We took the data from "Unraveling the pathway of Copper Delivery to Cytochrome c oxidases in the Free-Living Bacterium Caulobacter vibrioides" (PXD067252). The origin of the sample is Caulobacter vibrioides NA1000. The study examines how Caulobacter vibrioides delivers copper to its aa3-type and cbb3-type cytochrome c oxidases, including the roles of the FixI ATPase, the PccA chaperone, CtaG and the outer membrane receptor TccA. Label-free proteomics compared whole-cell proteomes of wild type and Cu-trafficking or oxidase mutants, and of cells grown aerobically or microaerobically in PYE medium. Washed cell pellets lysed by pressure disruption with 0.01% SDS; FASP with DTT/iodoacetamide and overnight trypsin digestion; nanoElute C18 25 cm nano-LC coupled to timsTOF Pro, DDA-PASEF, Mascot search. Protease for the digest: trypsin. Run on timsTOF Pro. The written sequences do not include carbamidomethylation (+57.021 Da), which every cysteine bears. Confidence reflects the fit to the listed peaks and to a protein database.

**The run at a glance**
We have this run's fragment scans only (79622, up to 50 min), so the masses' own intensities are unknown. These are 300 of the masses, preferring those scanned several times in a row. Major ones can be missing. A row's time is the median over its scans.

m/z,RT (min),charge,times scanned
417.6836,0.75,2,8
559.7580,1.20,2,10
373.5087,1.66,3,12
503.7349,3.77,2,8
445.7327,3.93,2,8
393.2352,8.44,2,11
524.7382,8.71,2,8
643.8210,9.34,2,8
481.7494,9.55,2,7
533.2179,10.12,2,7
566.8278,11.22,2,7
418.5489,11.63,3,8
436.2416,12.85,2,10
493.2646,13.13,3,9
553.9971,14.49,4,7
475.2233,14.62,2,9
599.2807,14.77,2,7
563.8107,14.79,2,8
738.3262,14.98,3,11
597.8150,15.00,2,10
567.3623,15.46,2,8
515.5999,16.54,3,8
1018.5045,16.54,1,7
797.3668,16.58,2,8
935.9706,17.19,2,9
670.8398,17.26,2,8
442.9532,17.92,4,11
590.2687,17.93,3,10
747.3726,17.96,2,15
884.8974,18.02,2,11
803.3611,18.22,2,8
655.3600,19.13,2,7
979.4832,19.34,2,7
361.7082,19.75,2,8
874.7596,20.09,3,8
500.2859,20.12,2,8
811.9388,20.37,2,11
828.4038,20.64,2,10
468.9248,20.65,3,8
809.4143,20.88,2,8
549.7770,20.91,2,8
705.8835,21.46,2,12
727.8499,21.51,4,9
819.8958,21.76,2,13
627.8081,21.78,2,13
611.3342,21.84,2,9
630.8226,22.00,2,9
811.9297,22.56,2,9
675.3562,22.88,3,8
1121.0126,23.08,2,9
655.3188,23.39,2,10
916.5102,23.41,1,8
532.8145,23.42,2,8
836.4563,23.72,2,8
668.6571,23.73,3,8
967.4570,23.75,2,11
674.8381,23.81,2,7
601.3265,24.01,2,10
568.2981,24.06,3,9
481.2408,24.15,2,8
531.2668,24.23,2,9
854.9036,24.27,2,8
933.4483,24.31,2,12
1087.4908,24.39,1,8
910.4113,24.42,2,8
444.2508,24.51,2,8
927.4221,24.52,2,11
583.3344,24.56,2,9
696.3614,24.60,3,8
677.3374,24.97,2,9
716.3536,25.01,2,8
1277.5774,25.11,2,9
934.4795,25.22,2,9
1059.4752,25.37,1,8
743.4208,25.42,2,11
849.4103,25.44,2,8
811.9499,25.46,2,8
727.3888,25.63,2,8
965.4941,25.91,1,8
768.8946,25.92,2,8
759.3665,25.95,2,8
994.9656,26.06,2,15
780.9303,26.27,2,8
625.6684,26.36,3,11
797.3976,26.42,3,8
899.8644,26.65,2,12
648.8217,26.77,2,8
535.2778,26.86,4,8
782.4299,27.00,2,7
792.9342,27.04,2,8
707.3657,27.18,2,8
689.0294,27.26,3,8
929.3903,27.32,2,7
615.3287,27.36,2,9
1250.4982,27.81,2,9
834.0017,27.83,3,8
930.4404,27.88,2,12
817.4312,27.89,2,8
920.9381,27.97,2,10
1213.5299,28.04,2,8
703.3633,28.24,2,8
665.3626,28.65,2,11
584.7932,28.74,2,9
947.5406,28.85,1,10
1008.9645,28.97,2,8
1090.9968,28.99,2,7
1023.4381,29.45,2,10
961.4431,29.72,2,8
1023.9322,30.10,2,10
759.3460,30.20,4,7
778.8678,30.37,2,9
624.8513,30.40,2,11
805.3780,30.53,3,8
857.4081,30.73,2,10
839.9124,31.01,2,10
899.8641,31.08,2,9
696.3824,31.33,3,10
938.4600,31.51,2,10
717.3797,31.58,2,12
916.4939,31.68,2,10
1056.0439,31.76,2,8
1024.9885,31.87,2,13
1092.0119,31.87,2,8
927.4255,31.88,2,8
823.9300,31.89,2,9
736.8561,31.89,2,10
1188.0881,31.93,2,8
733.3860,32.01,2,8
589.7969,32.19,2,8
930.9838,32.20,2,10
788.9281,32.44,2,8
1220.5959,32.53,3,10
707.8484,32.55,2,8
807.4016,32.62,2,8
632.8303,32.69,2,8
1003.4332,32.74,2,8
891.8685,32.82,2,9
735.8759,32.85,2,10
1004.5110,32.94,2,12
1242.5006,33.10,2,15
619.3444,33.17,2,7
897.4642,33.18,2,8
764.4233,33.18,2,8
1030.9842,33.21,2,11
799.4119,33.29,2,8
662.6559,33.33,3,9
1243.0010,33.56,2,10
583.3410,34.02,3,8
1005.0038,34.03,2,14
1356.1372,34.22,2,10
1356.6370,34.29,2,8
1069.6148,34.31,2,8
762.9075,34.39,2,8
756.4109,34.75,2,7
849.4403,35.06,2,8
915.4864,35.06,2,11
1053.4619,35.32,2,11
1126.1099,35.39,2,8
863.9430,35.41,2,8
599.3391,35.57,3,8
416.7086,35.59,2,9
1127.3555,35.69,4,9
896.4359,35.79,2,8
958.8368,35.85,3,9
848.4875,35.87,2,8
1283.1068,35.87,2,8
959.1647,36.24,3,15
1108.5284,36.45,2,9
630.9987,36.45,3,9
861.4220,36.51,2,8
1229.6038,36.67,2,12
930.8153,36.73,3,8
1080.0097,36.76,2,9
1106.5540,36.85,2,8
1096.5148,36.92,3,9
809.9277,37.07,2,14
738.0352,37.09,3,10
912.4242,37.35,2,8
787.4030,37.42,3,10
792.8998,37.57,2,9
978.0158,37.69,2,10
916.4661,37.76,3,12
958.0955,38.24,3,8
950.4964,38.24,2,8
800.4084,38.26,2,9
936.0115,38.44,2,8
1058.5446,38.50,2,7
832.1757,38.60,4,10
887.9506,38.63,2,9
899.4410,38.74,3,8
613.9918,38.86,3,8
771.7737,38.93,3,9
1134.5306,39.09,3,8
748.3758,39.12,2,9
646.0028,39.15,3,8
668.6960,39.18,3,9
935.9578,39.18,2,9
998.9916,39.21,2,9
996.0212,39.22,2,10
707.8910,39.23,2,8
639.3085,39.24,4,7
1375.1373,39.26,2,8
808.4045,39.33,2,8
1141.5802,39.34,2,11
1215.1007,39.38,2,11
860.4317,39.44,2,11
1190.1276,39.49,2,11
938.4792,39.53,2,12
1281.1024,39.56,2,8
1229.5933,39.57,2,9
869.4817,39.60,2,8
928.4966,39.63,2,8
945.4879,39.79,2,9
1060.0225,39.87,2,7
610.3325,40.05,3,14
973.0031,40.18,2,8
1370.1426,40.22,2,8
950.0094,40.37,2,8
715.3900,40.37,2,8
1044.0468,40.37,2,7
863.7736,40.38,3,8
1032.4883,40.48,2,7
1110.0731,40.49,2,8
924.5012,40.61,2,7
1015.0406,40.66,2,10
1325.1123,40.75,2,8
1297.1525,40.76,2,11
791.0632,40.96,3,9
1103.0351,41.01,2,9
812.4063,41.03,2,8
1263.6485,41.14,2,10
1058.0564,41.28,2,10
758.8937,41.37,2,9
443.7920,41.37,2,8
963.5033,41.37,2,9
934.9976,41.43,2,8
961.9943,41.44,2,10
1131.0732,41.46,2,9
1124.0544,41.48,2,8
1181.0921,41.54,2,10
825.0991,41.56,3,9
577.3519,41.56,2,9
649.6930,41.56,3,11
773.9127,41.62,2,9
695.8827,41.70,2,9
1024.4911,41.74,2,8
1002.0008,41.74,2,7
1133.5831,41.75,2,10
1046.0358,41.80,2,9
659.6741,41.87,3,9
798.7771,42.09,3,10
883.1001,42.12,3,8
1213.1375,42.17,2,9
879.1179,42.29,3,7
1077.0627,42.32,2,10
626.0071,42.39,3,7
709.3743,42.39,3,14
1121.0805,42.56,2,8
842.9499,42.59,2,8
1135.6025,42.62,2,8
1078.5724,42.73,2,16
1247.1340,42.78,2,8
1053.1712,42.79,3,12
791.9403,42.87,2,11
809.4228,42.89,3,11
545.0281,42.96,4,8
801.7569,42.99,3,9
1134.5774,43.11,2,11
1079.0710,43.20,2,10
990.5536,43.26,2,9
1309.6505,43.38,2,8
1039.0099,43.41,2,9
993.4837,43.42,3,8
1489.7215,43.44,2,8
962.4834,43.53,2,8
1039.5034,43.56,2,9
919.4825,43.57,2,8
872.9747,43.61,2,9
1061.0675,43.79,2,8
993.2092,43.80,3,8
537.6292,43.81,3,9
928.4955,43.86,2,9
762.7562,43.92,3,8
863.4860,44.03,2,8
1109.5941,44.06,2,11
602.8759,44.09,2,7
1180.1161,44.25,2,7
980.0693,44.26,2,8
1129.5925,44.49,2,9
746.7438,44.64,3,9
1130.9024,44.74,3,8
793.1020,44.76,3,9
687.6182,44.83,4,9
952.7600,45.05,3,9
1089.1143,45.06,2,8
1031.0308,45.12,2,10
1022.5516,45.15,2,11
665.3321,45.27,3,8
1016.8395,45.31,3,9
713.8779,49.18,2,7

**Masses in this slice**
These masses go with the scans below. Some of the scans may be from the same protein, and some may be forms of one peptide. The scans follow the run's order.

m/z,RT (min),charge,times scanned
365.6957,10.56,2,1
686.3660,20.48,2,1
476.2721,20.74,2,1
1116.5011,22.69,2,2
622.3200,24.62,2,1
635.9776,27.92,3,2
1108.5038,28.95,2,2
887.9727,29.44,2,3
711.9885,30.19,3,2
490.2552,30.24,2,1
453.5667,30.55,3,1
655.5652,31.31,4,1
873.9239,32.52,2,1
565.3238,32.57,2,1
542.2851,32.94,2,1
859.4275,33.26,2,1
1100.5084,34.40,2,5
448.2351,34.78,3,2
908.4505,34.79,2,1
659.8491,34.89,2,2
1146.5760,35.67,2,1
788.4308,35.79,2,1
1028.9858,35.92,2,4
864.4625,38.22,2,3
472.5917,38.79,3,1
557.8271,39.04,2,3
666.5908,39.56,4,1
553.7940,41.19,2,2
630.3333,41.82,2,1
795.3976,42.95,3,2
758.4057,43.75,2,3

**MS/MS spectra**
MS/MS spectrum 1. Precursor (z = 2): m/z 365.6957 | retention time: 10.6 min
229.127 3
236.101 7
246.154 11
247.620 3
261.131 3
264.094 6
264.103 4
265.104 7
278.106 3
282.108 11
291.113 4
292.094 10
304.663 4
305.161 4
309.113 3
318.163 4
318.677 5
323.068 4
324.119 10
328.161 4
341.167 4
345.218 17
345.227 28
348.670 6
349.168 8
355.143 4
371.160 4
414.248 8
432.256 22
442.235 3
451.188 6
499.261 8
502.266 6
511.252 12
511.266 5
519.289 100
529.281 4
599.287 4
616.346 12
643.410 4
Assignment: NPSSVAR
Estimated confidence: confident
Source protein: NADH-ubiquinone oxidoreductase subunit (CCNA_03718, A0A0H3CCA7)
Annotation: 229.13 is y2-NH3, 246.15 is y2, 282.11 is b3-NH3, 345.23 is y3, 414.25 is y4-H2O, 432.26 is y4, 502.27 is y5-NH3, 519.29 is y5, 616.35 is y6

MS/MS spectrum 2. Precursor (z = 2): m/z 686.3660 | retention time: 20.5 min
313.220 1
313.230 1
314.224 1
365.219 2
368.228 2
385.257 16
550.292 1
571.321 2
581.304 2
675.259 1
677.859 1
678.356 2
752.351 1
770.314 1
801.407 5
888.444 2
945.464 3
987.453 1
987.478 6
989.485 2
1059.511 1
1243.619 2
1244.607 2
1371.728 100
Assignment: KALNGTTDADPIR
Estimated confidence: confident
Source protein: Phosphate regulon transcriptional regulatory protein PhoB (phoB, A0A0H3C4Z4)
Annotation: 313.22 is b3, 368.23 is y3-NH3, 385.26 is y3, 571.32 is y5, 677.86 is precursor-NH3++, 678.36 is precursor-NH3++ iso1, 801.41 is b8, 888.44 is y8, 945.46 is y9, 987.48 is b10, 1059.51 is y10, 1243.62 is y12, 1371.73 is precursor

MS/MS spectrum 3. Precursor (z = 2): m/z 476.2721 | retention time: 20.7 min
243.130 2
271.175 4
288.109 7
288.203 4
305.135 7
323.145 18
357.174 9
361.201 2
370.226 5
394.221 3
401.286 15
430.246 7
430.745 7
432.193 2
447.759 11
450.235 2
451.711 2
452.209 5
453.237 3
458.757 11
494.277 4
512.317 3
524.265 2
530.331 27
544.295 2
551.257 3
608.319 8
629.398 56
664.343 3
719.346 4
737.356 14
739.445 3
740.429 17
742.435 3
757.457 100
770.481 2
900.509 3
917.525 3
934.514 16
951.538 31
Assignment: GHQVEILR
Estimated confidence: confident
Source protein: GT1 family glyscosyl transferase (CCNA_01055, A0A0H3C5D1)
Annotation: 271.18 is y2-NH3, 288.20 is y2, 305.14 is b3-H2O, 323.15 is b3, 357.17 is internal QVE, 370.23 is y6-H2O++, 401.29 is y3, 447.76 is y7++, 512.32 is y4-H2O, 530.33 is y4, 551.26 is b5, 629.40 is y5, 664.34 is b6, 739.45 is y6-H2O, 740.43 is y6-NH3, 757.46 is y6, 951.54 is precursor

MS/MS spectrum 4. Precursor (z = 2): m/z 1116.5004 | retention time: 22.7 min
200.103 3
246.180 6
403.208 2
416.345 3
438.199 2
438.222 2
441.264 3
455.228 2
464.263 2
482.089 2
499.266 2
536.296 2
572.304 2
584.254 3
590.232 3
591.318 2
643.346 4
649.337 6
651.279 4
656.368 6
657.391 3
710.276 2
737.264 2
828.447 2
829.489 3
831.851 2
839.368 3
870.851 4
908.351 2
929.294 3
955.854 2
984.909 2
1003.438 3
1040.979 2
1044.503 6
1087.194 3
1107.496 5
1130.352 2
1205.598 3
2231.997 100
Assignment: QVSSAVASM(+15.99)DSM(+15.99)TQQNASMVK
Estimated confidence: possible
Source protein: Methyl-accepting chemotaxis protein (CCNA_03247, A0A0H3CEE6), if the peptide is right
Annotation: 246.18 is y2, 455.23 is b5-H2O, 572.30 is b6, 643.35 is b7, 649.34 is y6, 1107.50 is precursor-H2O++, 2232.00 is precursor

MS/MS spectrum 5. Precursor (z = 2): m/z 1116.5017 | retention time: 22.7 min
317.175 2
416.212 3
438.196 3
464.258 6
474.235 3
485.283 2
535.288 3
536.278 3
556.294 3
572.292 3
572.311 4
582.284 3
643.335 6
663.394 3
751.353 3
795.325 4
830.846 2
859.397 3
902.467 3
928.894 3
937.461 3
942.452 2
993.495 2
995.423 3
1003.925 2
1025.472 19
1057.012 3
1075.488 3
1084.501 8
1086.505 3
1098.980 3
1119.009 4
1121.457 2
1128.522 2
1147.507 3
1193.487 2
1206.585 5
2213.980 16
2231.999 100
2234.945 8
Assignment: QVSSAVASM(+15.99)DSM(+15.99)TQQNASMVK
Estimated confidence: possible
Source protein: Methyl-accepting chemotaxis protein (CCNA_03247, A0A0H3CEE6), if the peptide is right
Annotation: 464.26 is y4, 535.29 is y5, 572.31 is b6, 643.34 is b7, 795.33 is y14++, 830.85 is y15++, 859.40 is b9-H2O, 1084.50 is precursor-CH4SO++

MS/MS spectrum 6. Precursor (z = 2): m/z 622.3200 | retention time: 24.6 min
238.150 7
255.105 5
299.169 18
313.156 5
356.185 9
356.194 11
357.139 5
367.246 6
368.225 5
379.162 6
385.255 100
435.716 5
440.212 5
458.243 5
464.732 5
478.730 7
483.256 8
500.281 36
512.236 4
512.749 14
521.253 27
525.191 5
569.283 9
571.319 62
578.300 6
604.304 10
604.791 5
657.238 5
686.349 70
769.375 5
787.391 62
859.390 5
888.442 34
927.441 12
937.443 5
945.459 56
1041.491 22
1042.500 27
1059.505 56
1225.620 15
Relative to scan 2, the neutral mass is about 128.09 Da lighter. Recurring here: scan 2's y3, y5, y8, y9 and y10. Shifted by that mass: that scan's b10 to 859.39 (b9 here).
Assignment: ALNGTTDADPIR
Estimated confidence: confident
Source protein: Phosphate regulon transcriptional regulatory protein PhoB (phoB, A0A0H3C4Z4)
Annotation: 299.17 is b3, 356.19 is b4, 367.25 is y3-H2O, 368.23 is y3-NH3, 385.26 is y3, 435.72 is y8-H2O++, 440.21 is b5-NH3, 483.26 is y4-NH3, 500.28 is y4, 521.25 is y10-H2O++, 571.32 is y5, 686.35 is y6, 769.38 is y7-H2O, 787.39 is y7, 859.39 is b9, 888.44 is y8, 927.44 is y9-H2O, 945.46 is y9, 1041.49 is y10-H2O, 1042.50 is y10-H2O iso1, 1059.51 is y10

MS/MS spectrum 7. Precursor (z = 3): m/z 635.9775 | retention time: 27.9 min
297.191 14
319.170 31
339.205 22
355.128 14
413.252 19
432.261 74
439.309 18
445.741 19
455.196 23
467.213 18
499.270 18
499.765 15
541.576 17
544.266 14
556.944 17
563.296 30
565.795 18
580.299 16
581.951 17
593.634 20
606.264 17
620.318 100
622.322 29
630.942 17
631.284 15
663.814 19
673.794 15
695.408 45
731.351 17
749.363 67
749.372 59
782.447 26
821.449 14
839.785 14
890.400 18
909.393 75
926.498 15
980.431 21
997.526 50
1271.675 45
Assignment: KPVLEGASGSACEGMLSGR
Estimated confidence: confident
Source protein: GT1 family glyscosyl transferase (CCNA_01055, A0A0H3C5D1)
Annotation: 319.17 is y3, 339.21 is b7-H2O++, 432.26 is y4, 455.20 is y8++, 499.27 is b11++, 563.30 is y5, 606.26 is y12++, 620.32 is y6, 663.81 is b14-NH3++, 695.41 is b7, 731.35 is y7-H2O, 749.36 is y7, 782.45 is b8, 821.45 is b9-H2O, 909.39 is y8, 926.50 is b10, 980.43 is y9, 997.53 is b11

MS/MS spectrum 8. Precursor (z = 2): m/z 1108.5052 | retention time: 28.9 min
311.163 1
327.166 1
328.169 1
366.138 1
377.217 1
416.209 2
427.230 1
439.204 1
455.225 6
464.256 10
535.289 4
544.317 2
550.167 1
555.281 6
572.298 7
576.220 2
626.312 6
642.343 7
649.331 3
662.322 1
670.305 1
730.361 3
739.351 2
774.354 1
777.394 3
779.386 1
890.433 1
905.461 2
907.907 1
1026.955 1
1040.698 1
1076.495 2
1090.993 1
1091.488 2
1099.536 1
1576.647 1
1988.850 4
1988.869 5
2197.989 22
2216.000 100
Assignment: QVSSAVASM(+15.99)DSMTQQNASMVK
Estimated confidence: likely
Alternatives: QVSSAVASMDSM(+15.99)TQQNASMVK, unlikely
These differ only in where the modification sits.
Source protein: Methyl-accepting chemotaxis protein (CCNA_03247, A0A0H3CEE6)
Annotation (first sequence): 377.22 is y3, 455.23 is b5-H2O, 464.26 is y4, 535.29 is y5, 555.28 is b6-NH3, 572.30 is b6, 626.31 is b7-NH3, 649.33 is y6, 670.31 is y12++, 730.36 is b8, 777.39 is y7, 905.46 is y8, 907.91 is y17++, 1076.50 is precursor-CH4SO++, 1988.87 is y19, 2216.00 is precursor

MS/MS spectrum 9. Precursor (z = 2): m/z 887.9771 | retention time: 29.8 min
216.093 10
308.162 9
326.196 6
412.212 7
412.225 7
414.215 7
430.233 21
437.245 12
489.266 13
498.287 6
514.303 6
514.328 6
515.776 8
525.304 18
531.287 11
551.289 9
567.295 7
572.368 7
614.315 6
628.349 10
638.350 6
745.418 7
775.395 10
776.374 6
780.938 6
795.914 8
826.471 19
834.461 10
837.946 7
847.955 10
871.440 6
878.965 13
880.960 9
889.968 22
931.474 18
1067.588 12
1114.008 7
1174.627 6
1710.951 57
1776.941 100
Assignment: SQLTLTTVGVM(+15.99)NPNKR
Estimated confidence: possible
Alternatives: SQLTITTVGVM(+15.99)NPNKR, unlikely
The I/L forms fit the peaks equally well.
Source protein: GT1 family glyscosyl transferase (CCNA_01055, A0A0H3C5D1)
Annotation (first sequence): 412.23 is b4-H2O, 430.23 is b4, 514.30 is y4, 515.78 is y9++, 525.30 is b5-H2O, 628.35 is y5, 745.42 is b7, 775.40 is y6, 826.47 is b8-H2O, 878.97 is precursor-H2O++, 931.47 is y8, 1067.59 is y10-CH4SO

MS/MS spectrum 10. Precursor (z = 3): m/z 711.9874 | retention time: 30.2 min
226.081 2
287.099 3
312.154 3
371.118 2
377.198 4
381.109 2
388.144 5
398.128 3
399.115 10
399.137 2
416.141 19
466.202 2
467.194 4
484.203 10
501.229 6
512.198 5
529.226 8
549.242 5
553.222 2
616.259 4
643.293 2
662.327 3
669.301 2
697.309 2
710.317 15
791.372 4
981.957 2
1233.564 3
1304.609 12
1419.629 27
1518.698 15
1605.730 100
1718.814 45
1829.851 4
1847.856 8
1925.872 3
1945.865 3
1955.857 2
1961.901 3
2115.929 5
Assignment: GDNEISVDANRGDELGDMAR
Estimated confidence: confident
Source protein: Methyl-accepting chemotaxis protein (CCNA_03247, A0A0H3CEE6)
Annotation: 287.10 is b3, 377.20 is y3, 388.14 is a4, 398.13 is b4-H2O, 399.12 is b4-NH3, 416.14 is b4, 501.23 is a5, 512.20 is b5-NH3, 529.23 is b5, 549.24 is y5, 616.26 is b6, 662.33 is y6, 710.32 is y13++, 791.37 is y7, 1233.56 is y11, 1304.61 is y12, 1419.63 is y13, 1518.70 is y14, 1605.73 is y15, 1718.81 is y16, 1829.85 is y17-H2O, 1847.86 is y17, 1961.90 is y18

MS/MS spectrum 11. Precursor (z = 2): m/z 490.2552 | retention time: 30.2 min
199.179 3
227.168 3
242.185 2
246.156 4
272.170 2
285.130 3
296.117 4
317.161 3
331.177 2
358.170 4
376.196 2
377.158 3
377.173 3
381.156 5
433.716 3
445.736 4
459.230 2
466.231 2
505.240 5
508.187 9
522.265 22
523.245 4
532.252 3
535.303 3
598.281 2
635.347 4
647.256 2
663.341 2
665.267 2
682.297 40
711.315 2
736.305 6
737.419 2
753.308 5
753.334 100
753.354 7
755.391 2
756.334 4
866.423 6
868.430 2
Assignment: LIACFEAR
Estimated confidence: confident
Source protein: Coenzyme Q-binding protein (CCNA_01810, A0A0H3C8V5)
Annotation: 199.18 is a2, 246.16 is y2, 358.17 is y3-NH3, 377.17 is y6++, 433.72 is y7++, 505.24 is y4-NH3, 508.19 is internal ACFE, 522.27 is y4, 665.27 is y5-NH3, 682.30 is y5, 736.31 is y6-NH3, 753.33 is y6, 866.42 is y7

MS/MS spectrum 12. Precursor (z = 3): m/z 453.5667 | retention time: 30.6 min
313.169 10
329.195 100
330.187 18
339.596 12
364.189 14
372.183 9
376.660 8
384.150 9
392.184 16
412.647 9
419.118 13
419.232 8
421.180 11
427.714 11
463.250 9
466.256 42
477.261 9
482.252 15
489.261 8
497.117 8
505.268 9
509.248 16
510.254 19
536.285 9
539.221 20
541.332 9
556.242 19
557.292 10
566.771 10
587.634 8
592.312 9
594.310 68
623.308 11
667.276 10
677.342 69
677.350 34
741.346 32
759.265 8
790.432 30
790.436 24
Assignment: LLDYLM(+15.99)QHPGR
Estimated confidence: confident
Source protein: Phosphate regulon transcriptional regulatory protein PhoB (phoB, A0A0H3C4Z4)
Annotation: 329.20 is y3, 392.18 is internal LDY, 427.71 is y7++, 466.26 is y4, 505.27 is b4, 509.25 is y8++, 539.22 is internal DYLM(+15.99), 566.77 is y9++, 594.31 is y5, 623.31 is y10++, 677.35 is y6-CH4SO, 741.35 is y6, 790.44 is y7-CH4SO

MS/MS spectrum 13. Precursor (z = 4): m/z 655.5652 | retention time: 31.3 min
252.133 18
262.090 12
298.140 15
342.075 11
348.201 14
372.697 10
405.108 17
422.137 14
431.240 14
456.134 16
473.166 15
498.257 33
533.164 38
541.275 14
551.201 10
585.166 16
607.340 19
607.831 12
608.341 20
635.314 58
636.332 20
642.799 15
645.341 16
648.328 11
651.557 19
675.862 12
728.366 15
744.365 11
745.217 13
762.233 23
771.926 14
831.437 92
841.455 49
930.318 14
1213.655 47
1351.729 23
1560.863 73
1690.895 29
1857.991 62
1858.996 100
Assignment: CEDQNDPAEPLHPTALPVHHWR
Estimated confidence: probable
Source protein: GT1 family glyscosyl transferase (CCNA_01055, A0A0H3C5D1)
Annotation: 262.09 is a2, 298.14 is internal PAE, 348.20 is internal PLH, 405.11 is b3, 473.17 is internal DQND, 498.26 is y3, 533.16 is b4, 607.34 is y10++, 635.31 is y4, 675.86 is y11++, 745.22 is b6-NH3, 762.23 is b6, 771.93 is y13-H2O++, 831.44 is y6, 930.32 is b8, 1213.66 is y10, 1560.86 is y13, 1857.99 is y16, 1859.00 is y16 iso1

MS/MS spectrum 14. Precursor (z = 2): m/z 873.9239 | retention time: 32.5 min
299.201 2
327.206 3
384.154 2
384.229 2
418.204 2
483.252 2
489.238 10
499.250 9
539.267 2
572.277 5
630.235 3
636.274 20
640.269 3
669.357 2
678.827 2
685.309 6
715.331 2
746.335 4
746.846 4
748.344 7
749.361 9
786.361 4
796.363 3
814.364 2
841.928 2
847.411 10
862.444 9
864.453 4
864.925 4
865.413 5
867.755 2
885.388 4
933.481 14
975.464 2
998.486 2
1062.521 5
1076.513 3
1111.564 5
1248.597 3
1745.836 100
Assignment: VGVAGDGEEALIM(+15.99)ANER
Estimated confidence: confident
Source protein: Phosphate regulon transcriptional regulatory protein PhoB (phoB, A0A0H3C4Z4)
Annotation: 327.21 is b4, 384.23 is b5, 418.20 is y3, 489.24 is y4, 499.25 is b6, 572.28 is y5-CH4SO, 636.27 is y5, 685.31 is b8, 746.34 is y14++, 749.36 is y6, 786.36 is a9, 814.36 is b9, 862.44 is y7, 864.93 is precursor-H2O++, 865.41 is precursor-NH3++, 885.39 is b10, 933.48 is y8, 998.49 is b11, 1062.52 is y9, 1111.56 is b12, 1248.60 is y11

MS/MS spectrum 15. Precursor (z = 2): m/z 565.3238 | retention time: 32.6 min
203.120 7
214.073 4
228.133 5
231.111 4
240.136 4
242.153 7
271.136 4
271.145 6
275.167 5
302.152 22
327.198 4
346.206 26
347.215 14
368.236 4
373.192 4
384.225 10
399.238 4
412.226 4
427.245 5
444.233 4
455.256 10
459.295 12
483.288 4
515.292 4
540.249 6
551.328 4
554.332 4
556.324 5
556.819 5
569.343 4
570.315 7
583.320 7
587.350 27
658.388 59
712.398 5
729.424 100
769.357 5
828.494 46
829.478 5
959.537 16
Assignment: GLMVAAQIAQK
Estimated confidence: confident
Source protein: Zinc-finger protein (CCNA_03512, A0A0H3CDH3)
Annotation: 275.17 is y2, 302.15 is b3, 346.21 is y3, 373.19 is internal MVAA, 384.23 is internal AAQI, 459.30 is y4, 556.32 is precursor-H2O++, 556.82 is precursor-NH3++, 570.32 is y5-NH3, 587.35 is y5, 658.39 is y6, 712.40 is y7-NH3, 729.42 is y7, 828.49 is y8, 959.54 is y9

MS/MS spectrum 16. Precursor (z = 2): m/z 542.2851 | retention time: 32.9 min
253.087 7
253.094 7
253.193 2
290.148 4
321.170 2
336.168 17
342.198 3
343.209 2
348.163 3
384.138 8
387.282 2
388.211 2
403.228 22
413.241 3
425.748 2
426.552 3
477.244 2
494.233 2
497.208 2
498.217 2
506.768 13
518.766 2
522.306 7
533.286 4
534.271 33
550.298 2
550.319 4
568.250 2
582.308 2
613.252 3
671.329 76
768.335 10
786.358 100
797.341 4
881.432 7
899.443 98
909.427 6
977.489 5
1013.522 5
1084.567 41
Assignment: ALIDHMLDR
Estimated confidence: confident
Source protein: N-acetylmuramate alpha-1-phosphate uridylyltransferase (murU, Q9A2M1)
Annotation: 253.09 is internal DH, 290.15 is y2, 336.17 is y5++, 403.23 is y3, 413.24 is b4, 506.77 is y8++, 522.31 is a5, 533.29 is precursor-H2O++, 534.27 is y4, 550.30 is b5, 671.33 is y5, 786.36 is y6, 881.43 is y7-H2O, 899.44 is y7

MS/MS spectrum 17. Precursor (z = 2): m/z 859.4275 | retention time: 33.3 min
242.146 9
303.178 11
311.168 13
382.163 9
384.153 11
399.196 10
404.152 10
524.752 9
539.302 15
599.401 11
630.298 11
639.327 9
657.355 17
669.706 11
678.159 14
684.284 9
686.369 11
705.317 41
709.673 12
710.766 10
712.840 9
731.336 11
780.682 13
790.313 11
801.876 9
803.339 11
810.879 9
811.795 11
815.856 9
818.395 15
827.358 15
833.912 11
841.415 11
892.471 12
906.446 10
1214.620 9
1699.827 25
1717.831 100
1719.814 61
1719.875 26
Assignment: no peptide assigned

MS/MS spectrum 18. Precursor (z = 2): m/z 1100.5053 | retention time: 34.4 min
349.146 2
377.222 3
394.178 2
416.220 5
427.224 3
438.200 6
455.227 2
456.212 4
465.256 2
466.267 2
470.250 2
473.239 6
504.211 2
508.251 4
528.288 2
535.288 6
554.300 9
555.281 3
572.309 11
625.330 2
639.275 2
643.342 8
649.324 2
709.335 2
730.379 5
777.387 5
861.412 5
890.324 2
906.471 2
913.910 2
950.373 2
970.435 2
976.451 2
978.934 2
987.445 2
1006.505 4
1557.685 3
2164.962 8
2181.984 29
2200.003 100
Assignment: QVSSAVASMDSMTQQNASMVK
Estimated confidence: probable
Source protein: Methyl-accepting chemotaxis protein (CCNA_03247, A0A0H3CEE6)
Annotation: 377.22 is y3, 455.23 is b5-H2O, 456.21 is b5-NH3, 473.24 is b5, 535.29 is y5, 554.30 is b6-H2O, 555.28 is b6-NH3, 572.31 is b6, 625.33 is b7-H2O, 643.34 is b7, 649.32 is y6, 730.38 is b8, 777.39 is y7, 861.41 is b9, 976.45 is b10, 1006.51 is y9, 1557.69 is y14, 2200.00 is precursor

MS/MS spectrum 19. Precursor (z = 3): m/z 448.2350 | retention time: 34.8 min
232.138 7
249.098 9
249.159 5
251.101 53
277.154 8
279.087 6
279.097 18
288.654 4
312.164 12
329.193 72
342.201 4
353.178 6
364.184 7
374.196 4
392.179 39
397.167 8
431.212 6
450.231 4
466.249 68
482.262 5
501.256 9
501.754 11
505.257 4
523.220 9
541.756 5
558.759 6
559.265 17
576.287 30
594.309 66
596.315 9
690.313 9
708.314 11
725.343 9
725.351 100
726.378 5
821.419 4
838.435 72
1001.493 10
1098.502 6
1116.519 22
Compared with scan 12, this peptide measures about 16.00 Da lighter. Shared peaks include scan 12's b4, y3, y4 and y5. Shifted by that mass, divided by the ion's charge: that scan's y6 to 725.35, y8++ to 501.26.
Assignment: LLDYLMQHPGR
Estimated confidence: confident
Source protein: Phosphate regulon transcriptional regulatory protein PhoB (phoB, A0A0H3C4Z4)
Annotation: 232.14 is y2, 249.16 is internal YL-CO, 251.10 is internal DY-CO, 277.15 is internal YL, 279.10 is internal DY, 312.16 is y3-NH3, 329.19 is y3, 342.20 is b3, 392.18 is internal LDY, 466.25 is y4, 501.26 is y8++, 501.75 is y8++ iso1, 505.26 is b4, 523.22 is internal DYLM, 558.76 is y9++, 576.29 is b10-NH3++, 594.31 is y5, 708.31 is y6-NH3, 725.35 is y6, 821.42 is y7-NH3, 838.44 is y7, 1001.49 is y8, 1098.50 is y9-H2O, 1116.52 is y9

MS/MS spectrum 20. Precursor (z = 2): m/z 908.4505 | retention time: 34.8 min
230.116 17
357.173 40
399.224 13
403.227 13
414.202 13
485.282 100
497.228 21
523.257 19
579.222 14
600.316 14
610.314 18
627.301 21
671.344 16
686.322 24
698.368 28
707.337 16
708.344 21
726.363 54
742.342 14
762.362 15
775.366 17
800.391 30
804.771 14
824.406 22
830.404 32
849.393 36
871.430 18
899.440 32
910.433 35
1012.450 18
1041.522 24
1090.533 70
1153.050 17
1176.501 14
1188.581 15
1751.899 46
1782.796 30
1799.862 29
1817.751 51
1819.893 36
Assignment: IGGELSAM(+15.99)GLAEADPAAAR
Estimated confidence: probable
Source protein: GT1 family glyscosyl transferase (CCNA_01055, A0A0H3C5D1)
Annotation: 357.17 is b4, 485.28 is y5, 600.32 is y6, 610.31 is b7-H2O, 671.34 is y7, 775.37 is b8, 800.39 is y8, 871.43 is y9, 899.44 is precursor-H2O++, 1041.52 is y11, 1188.58 is y12

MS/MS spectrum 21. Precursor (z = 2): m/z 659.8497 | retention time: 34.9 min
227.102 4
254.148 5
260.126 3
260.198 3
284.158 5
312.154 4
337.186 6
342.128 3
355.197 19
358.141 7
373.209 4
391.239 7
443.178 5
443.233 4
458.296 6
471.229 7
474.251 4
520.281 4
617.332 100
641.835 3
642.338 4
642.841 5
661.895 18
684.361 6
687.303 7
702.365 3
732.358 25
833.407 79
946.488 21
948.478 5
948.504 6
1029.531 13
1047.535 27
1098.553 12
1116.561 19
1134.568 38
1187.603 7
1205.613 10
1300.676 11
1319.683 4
Assignment: LASTLTDPEMLK
Estimated confidence: confident
Source protein: Methyl-accepting chemotaxis protein (CCNA_03247, A0A0H3CEE6)
Annotation: 227.10 is internal PE, 254.15 is b3-H2O, 260.13 is internal AST, 260.20 is y2, 342.13 is internal DPE, 355.20 is b4-H2O, 358.14 is internal PEM, 373.21 is b4, 391.24 is y3, 443.18 is internal TDPE, 471.23 is internal PEML, 520.28 is y4, 617.33 is y5, 684.36 is b7-H2O, 702.37 is b7, 732.36 is y6, 833.41 is y7, 946.49 is y8, 1029.53 is y9-H2O, 1047.54 is y9, 1116.56 is y10-H2O, 1134.57 is y10, 1187.60 is y11-H2O, 1205.61 is y11

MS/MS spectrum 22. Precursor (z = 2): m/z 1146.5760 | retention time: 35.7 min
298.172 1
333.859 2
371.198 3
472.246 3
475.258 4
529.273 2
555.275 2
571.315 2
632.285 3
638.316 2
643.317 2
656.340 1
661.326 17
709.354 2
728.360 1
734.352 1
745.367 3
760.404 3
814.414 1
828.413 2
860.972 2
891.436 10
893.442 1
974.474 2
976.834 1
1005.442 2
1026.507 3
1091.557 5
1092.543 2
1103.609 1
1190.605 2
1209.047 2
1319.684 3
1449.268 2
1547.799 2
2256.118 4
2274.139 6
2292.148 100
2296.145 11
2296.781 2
Assignment: LQETTTATQQVTVMVGETAQR
Estimated confidence: confident
Source protein: Methyl-accepting chemotaxis protein (CCNA_03247, A0A0H3CEE6)
Annotation: 371.20 is b3, 472.25 is b4, 475.26 is y4, 555.28 is b5-H2O, 643.32 is y6-H2O, 661.33 is y6, 728.36 is b7-NH3, 745.37 is b7, 760.40 is y7, 828.41 is b8-H2O, 891.44 is y8, 974.47 is b9, 1091.56 is y10, 1190.61 is y11, 1547.80 is y14, 2292.15 is precursor

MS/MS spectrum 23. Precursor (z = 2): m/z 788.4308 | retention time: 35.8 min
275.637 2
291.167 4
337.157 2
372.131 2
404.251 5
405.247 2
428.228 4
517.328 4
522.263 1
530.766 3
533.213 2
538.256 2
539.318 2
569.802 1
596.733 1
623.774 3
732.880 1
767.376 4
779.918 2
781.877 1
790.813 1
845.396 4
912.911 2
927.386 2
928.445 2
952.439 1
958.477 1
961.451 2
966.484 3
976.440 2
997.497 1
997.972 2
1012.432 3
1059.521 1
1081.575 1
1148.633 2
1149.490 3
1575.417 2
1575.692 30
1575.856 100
Assignment: RVGDTGQMLTLIGSK
Estimated confidence: probable
Source protein: Methyl-accepting chemotaxis protein (CCNA_03247, A0A0H3CEE6)
Annotation: 291.17 is y3, 404.25 is y4, 428.23 is b4, 517.33 is y5, 779.92 is precursor-NH3++, 845.40 is b8, 958.48 is b9, 1059.52 is b10, 1148.63 is y11, 1575.86 is precursor

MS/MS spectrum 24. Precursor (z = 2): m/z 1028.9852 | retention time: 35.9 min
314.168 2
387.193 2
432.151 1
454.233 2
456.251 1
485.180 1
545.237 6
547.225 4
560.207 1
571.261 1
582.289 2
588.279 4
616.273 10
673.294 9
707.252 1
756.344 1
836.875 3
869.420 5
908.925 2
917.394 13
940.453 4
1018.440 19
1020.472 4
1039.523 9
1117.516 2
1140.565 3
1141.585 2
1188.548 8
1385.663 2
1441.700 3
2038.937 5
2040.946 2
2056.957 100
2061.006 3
Assignment: LEAACAGPVAVTPLCCPDR
Estimated confidence: confident
Source protein: GT1 family glyscosyl transferase (CCNA_01055, A0A0H3C5D1)
Annotation: 314.17 is b3, 387.19 is y3, 432.15 is internal EAAC, 545.24 is b5, 547.23 is y4, 588.28 is a6, 616.27 is b6, 673.29 is b7, 707.25 is y5, 836.88 is y15++, 869.42 is b9, 917.39 is y7, 940.45 is b10, 1018.44 is y8, 1020.47 is precursor-NH3++, 1039.52 is b11, 1117.52 is y9, 1140.57 is b12, 1188.55 is y10, 1441.70 is y13, 2056.96 is precursor

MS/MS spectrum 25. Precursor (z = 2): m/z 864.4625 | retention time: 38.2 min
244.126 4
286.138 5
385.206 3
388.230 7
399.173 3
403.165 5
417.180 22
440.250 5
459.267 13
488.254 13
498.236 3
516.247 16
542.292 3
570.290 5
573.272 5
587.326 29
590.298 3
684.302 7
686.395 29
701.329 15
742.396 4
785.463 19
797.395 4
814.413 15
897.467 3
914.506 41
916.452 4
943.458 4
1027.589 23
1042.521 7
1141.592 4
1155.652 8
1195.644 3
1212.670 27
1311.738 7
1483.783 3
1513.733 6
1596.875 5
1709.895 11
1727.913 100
Assignment: MLGDVGQIEVVQANVR
Estimated confidence: confident
Source protein: NADH-ubiquinone oxidoreductase subunit (CCNA_03718, A0A0H3CCA7)
Annotation: 286.14 is internal LGD, 385.21 is internal LGDV, 388.23 is y3, 399.17 is b4-H2O, 417.18 is b4, 459.27 is y4, 488.25 is a5, 498.24 is b5-H2O, 516.25 is b5, 573.27 is b6, 587.33 is y5, 684.30 is b7-NH3, 686.40 is y6, 701.33 is b7, 742.40 is y14++, 785.46 is y7, 814.41 is b8, 914.51 is y8, 943.46 is b9, 1027.59 is y9, 1042.52 is b10, 1141.59 is b11, 1155.65 is y10, 1195.64 is y11-NH3, 1212.67 is y11, 1311.74 is y12, 1483.78 is y14, 1596.88 is y15, 1727.91 is precursor

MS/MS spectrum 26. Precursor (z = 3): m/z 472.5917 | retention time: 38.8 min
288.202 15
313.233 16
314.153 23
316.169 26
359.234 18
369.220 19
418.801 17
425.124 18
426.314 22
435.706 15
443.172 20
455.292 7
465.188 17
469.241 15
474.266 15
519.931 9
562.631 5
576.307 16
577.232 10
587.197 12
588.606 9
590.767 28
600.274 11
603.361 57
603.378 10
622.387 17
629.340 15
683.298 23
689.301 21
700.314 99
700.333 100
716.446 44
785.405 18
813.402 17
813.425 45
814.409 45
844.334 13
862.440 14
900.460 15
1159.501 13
Assignment: RLDEADIMIALR
Estimated confidence: probable
Source protein: GT1 family glyscosyl transferase (CCNA_01055, A0A0H3C5D1)
Annotation: 288.20 is y2, 316.17 is internal MIA, 359.23 is y3, 455.29 is y4-NH3, 603.36 is y5, 683.30 is b6-NH3, 700.33 is b6, 716.45 is y6, 813.40 is b7

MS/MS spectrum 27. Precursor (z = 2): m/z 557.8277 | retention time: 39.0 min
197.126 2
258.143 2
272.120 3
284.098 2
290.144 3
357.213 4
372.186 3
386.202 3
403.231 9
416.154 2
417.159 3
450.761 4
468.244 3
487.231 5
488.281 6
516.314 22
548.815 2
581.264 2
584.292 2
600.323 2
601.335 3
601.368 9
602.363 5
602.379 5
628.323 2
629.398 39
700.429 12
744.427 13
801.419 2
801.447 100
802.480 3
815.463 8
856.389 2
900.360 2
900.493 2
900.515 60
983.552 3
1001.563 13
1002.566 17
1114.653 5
Assignment: ITVGDIIIDR
Estimated confidence: confident
Source protein: Phosphate regulon transcriptional regulatory protein PhoB (phoB, A0A0H3C4Z4)
Annotation: 197.13 is b2-H2O, 258.14 is internal TVG, 290.14 is y2, 386.20 is y3-NH3, 403.23 is y3, 450.76 is y8++, 468.24 is b5-H2O, 516.31 is y4, 629.40 is y5, 744.43 is y6, 801.45 is y7, 900.52 is y8, 983.55 is y9-H2O, 1001.56 is y9, 1002.57 is y9 iso1, 1114.65 is precursor
Likely also present: GGWDVLVVDR (2+, m/z 558.29): 416.15 is b4, 488.28 is y4, 601.37 is y5, 815.46 is y7

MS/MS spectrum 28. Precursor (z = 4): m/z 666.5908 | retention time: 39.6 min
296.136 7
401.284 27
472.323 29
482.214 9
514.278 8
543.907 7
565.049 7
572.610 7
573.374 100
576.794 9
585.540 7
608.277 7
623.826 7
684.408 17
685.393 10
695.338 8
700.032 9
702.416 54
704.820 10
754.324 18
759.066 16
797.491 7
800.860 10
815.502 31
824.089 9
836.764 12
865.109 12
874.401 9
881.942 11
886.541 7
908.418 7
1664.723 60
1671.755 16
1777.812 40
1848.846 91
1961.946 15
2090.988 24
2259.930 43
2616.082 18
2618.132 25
Assignment: ASTESSNHSQQIHADALALETAILR
Estimated confidence: probable
Source protein: Methyl-accepting chemotaxis protein (CCNA_03247, A0A0H3CEE6)
Annotation: 401.28 is y3, 472.32 is y4, 573.37 is y5, 684.41 is y6-H2O, 685.39 is y6-NH3, 702.42 is y6, 759.07 is y21+++, 797.49 is y7-H2O, 815.50 is y7, 886.54 is y8, 1664.72 is b16, 1777.81 is b17, 1848.85 is b18, 1961.95 is b19, 2090.99 is b20

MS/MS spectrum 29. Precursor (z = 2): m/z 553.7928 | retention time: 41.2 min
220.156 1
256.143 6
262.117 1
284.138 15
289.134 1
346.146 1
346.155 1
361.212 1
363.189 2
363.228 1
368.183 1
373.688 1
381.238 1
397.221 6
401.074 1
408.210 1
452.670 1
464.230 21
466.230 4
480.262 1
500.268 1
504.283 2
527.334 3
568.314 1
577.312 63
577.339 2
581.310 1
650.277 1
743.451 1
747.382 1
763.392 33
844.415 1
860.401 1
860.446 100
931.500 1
Assignment: FVPWITGMR
Estimated confidence: confident
Source protein: Coenzyme Q-binding protein (CCNA_01810, A0A0H3C8V5)
Annotation: 256.14 is internal PW-CO, 284.14 is internal PW, 289.13 is y2-NH3, 346.16 is y3-NH3, 373.69 is y6-NH3++, 397.22 is internal PWI, 464.23 is y4, 480.26 is y8++, 577.31 is y5, 763.39 is y6, 860.45 is y7

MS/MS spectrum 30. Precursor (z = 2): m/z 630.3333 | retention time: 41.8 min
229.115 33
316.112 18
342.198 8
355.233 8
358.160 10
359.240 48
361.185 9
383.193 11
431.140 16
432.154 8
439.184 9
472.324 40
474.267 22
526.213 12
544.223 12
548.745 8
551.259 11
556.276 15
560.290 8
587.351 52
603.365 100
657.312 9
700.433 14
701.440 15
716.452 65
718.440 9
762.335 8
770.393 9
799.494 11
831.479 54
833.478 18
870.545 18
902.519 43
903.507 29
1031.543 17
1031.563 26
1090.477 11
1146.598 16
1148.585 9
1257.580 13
Relative to scan 26, the neutral mass is about 156.10 Da lighter. Shared peaks include scan 26's y3, y5 and y6. Shifted by that mass: scan 26's b6 to 544.22 (b5 here), b7 to 657.31 (b6 here).
Assignment: LDEADIMIALR
Estimated confidence: confident
Source protein: GT1 family glyscosyl transferase (CCNA_01055, A0A0H3C5D1)
Annotation: 229.12 is b2, 316.11 is internal DEA, 358.16 is b3, 359.24 is y3, 431.14 is internal DEAD, 472.32 is y4, 526.21 is b5-H2O, 544.22 is b5, 603.37 is y5, 657.31 is b6, 716.45 is y6, 831.48 is y7, 902.52 is y8, 1031.56 is y9, 1146.60 is y10
Likely also present: NMVTGASTADAAVILIDAR (3+, m/z 630.33): 361.19 is y3, 474.27 is y4, 587.35 is y5, 700.43 is y6, 870.55 is y8

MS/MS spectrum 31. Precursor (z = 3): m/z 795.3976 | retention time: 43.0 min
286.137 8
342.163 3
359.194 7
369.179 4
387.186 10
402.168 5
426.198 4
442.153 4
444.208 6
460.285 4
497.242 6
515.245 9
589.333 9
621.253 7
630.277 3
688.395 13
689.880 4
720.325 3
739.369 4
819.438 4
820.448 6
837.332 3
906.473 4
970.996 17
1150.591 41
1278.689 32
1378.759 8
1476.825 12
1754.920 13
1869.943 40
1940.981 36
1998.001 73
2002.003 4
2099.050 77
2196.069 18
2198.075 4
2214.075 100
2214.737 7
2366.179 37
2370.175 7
Assignment: GLDTGADDYVVKPFSMVELTAR
Estimated confidence: confident
Source protein: Phosphate regulon transcriptional regulatory protein PhoB (phoB, A0A0H3C4Z4)
Annotation: 286.14 is b3, 359.19 is a4, 369.18 is b4-H2O, 387.19 is b4, 426.20 is b5-H2O, 444.21 is b5, 460.29 is y4, 497.24 is b6-H2O, 515.25 is b6, 589.33 is y5, 630.28 is b7, 688.40 is y6, 819.44 is y7, 820.45 is y14++, 906.47 is y8, 971.00 is y17++, 1150.59 is y10, 1278.69 is y11, 1476.83 is y13, 1754.92 is y15, 1869.94 is y16, 1940.98 is y17, 1998.00 is y18, 2099.05 is y19, 2196.07 is y20-H2O, 2214.08 is y20

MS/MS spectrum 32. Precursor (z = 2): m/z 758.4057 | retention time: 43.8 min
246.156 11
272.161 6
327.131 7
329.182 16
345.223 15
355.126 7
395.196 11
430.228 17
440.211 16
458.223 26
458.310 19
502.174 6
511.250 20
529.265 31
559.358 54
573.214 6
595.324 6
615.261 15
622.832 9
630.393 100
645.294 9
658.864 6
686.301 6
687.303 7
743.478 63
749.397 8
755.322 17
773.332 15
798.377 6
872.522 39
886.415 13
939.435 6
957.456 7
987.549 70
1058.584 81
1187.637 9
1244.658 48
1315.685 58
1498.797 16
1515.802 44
Assignment: SLAGEADELATLVAR
Estimated confidence: confident
Source protein: Methyl-accepting chemotaxis protein (CCNA_03247, A0A0H3CEE6)
Annotation: 246.16 is y2, 272.16 is b3, 329.18 is b4, 345.22 is y3, 430.23 is a5, 440.21 is b5-H2O, 458.22 is b5, 458.31 is y4, 511.25 is b6-H2O, 529.27 is b6, 559.36 is y5, 622.83 is y12++, 630.39 is y6, 743.48 is y7, 749.40 is precursor-H2O++, 755.32 is b8-H2O, 773.33 is b8, 872.52 is y8, 886.42 is b9, 939.44 is b10-H2O, 957.46 is b10, 987.55 is y9, 1058.58 is y10, 1187.64 is y11, 1244.66 is y12, 1315.69 is y13, 1515.80 is precursor

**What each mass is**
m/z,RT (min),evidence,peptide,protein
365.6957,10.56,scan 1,NPSSVAR,NADH-ubiquinone oxidoreductase subunit (A0A0H3CCA7)
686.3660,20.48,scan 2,KALNGTTDADPIR,phoB
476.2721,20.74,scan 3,GHQVEILR,GT1 family glyscosyl transferase (A0A0H3C5D1)
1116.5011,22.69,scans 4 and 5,QVSSAVASM(+15.99)DSM(+15.99)TQQNASMVK (uncertain),"Methyl-accepting chemotaxis protein (A0A0H3CEE6), if the peptide is right"
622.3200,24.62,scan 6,ALNGTTDADPIR,phoB
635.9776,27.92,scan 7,KPVLEGASGSACEGMLSGR,GT1 family glyscosyl transferase (A0A0H3C5D1)
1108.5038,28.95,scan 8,QVSSAVASM(+15.99)DSMTQQNASMVK (site uncertain),Methyl-accepting chemotaxis protein (A0A0H3CEE6)
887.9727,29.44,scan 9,SQLTLTTVGVM(+15.99)NPNKR (I or L uncertain),GT1 family glyscosyl transferase (A0A0H3C5D1)
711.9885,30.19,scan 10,GDNEISVDANRGDELGDMAR,Methyl-accepting chemotaxis protein (A0A0H3CEE6)
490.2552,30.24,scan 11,LIACFEAR,Coenzyme Q-binding protein (A0A0H3C8V5)
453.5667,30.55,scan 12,LLDYLM(+15.99)QHPGR,phoB
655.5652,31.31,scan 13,CEDQNDPAEPLHPTALPVHHWR,GT1 family glyscosyl transferase (A0A0H3C5D1)
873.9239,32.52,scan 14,VGVAGDGEEALIM(+15.99)ANER,phoB
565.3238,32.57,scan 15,GLMVAAQIAQK,Zinc-finger protein (A0A0H3CDH3)
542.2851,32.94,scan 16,ALIDHMLDR,murU
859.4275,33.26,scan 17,no label,-
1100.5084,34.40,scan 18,QVSSAVASMDSMTQQNASMVK,Methyl-accepting chemotaxis protein (A0A0H3CEE6)
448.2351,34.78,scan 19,LLDYLMQHPGR,phoB
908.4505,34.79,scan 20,IGGELSAM(+15.99)GLAEADPAAAR,GT1 family glyscosyl transferase (A0A0H3C5D1)
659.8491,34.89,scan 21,LASTLTDPEMLK,Methyl-accepting chemotaxis protein (A0A0H3CEE6)
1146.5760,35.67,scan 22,LQETTTATQQVTVMVGETAQR,Methyl-accepting chemotaxis protein (A0A0H3CEE6)
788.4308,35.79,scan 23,RVGDTGQMLTLIGSK,Methyl-accepting chemotaxis protein (A0A0H3CEE6)
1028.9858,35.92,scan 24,LEAACAGPVAVTPLCCPDR,GT1 family glyscosyl transferase (A0A0H3C5D1)
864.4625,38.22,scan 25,MLGDVGQIEVVQANVR,NADH-ubiquinone oxidoreductase subunit (A0A0H3CCA7)
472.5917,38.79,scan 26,RLDEADIMIALR,GT1 family glyscosyl transferase (A0A0H3C5D1)
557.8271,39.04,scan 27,ITVGDIIIDR,phoB
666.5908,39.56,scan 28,ASTESSNHSQQIHADALALETAILR,Methyl-accepting chemotaxis protein (A0A0H3CEE6)
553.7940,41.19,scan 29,FVPWITGMR,Coenzyme Q-binding protein (A0A0H3C8V5)
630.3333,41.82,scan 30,LDEADIMIALR,GT1 family glyscosyl transferase (A0A0H3C5D1)
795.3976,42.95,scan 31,GLDTGADDYVVKPFSMVELTAR,phoB
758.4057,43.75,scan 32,SLAGEADELATLVAR,Methyl-accepting chemotaxis protein (A0A0H3CEE6)

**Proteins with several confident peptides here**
- Scans 1 and 25: 2 peptides of NADH-ubiquinone oxidoreductase subunit (CCNA_03718, A0A0H3CCA7). These scans cover residues 44-66 of its 319 residues.
- Scans 2, 6, 12, 14, 19, 27 and 31: 6 peptides of Phosphate regulon transcriptional regulatory protein PhoB (phoB, A0A0H3C4Z4). These scans cover residues 29-45, 94-115, 132-141, 162-172 and 204-216 of its 230 residues.
- Scans 3, 7, 9, 13, 20, 24, 26 and 30: 8 peptides of GT1 family glyscosyl transferase (CCNA_01055, A0A0H3C5D1). These scans cover residues 30-59, 181-199, 210-225, 284-314 and 402-420 of its 434 residues.
- Scans 8, 10, 18, 21, 22, 23, 28 and 32: 7 peptides of Methyl-accepting chemotaxis protein (CCNA_03247, A0A0H3CEE6). These scans cover residues 43-67, 101-112, 232-251, 375-395, 507-521, 545-565 and 573-587 of its 613 residues. Scans 4 and 5 may belong here too.
- Scans 11 and 29: 2 peptides of Coenzyme Q-binding protein (CCNA_01810, A0A0H3C8V5). These scans cover residues 30-38 and 134-141 of its 148 residues.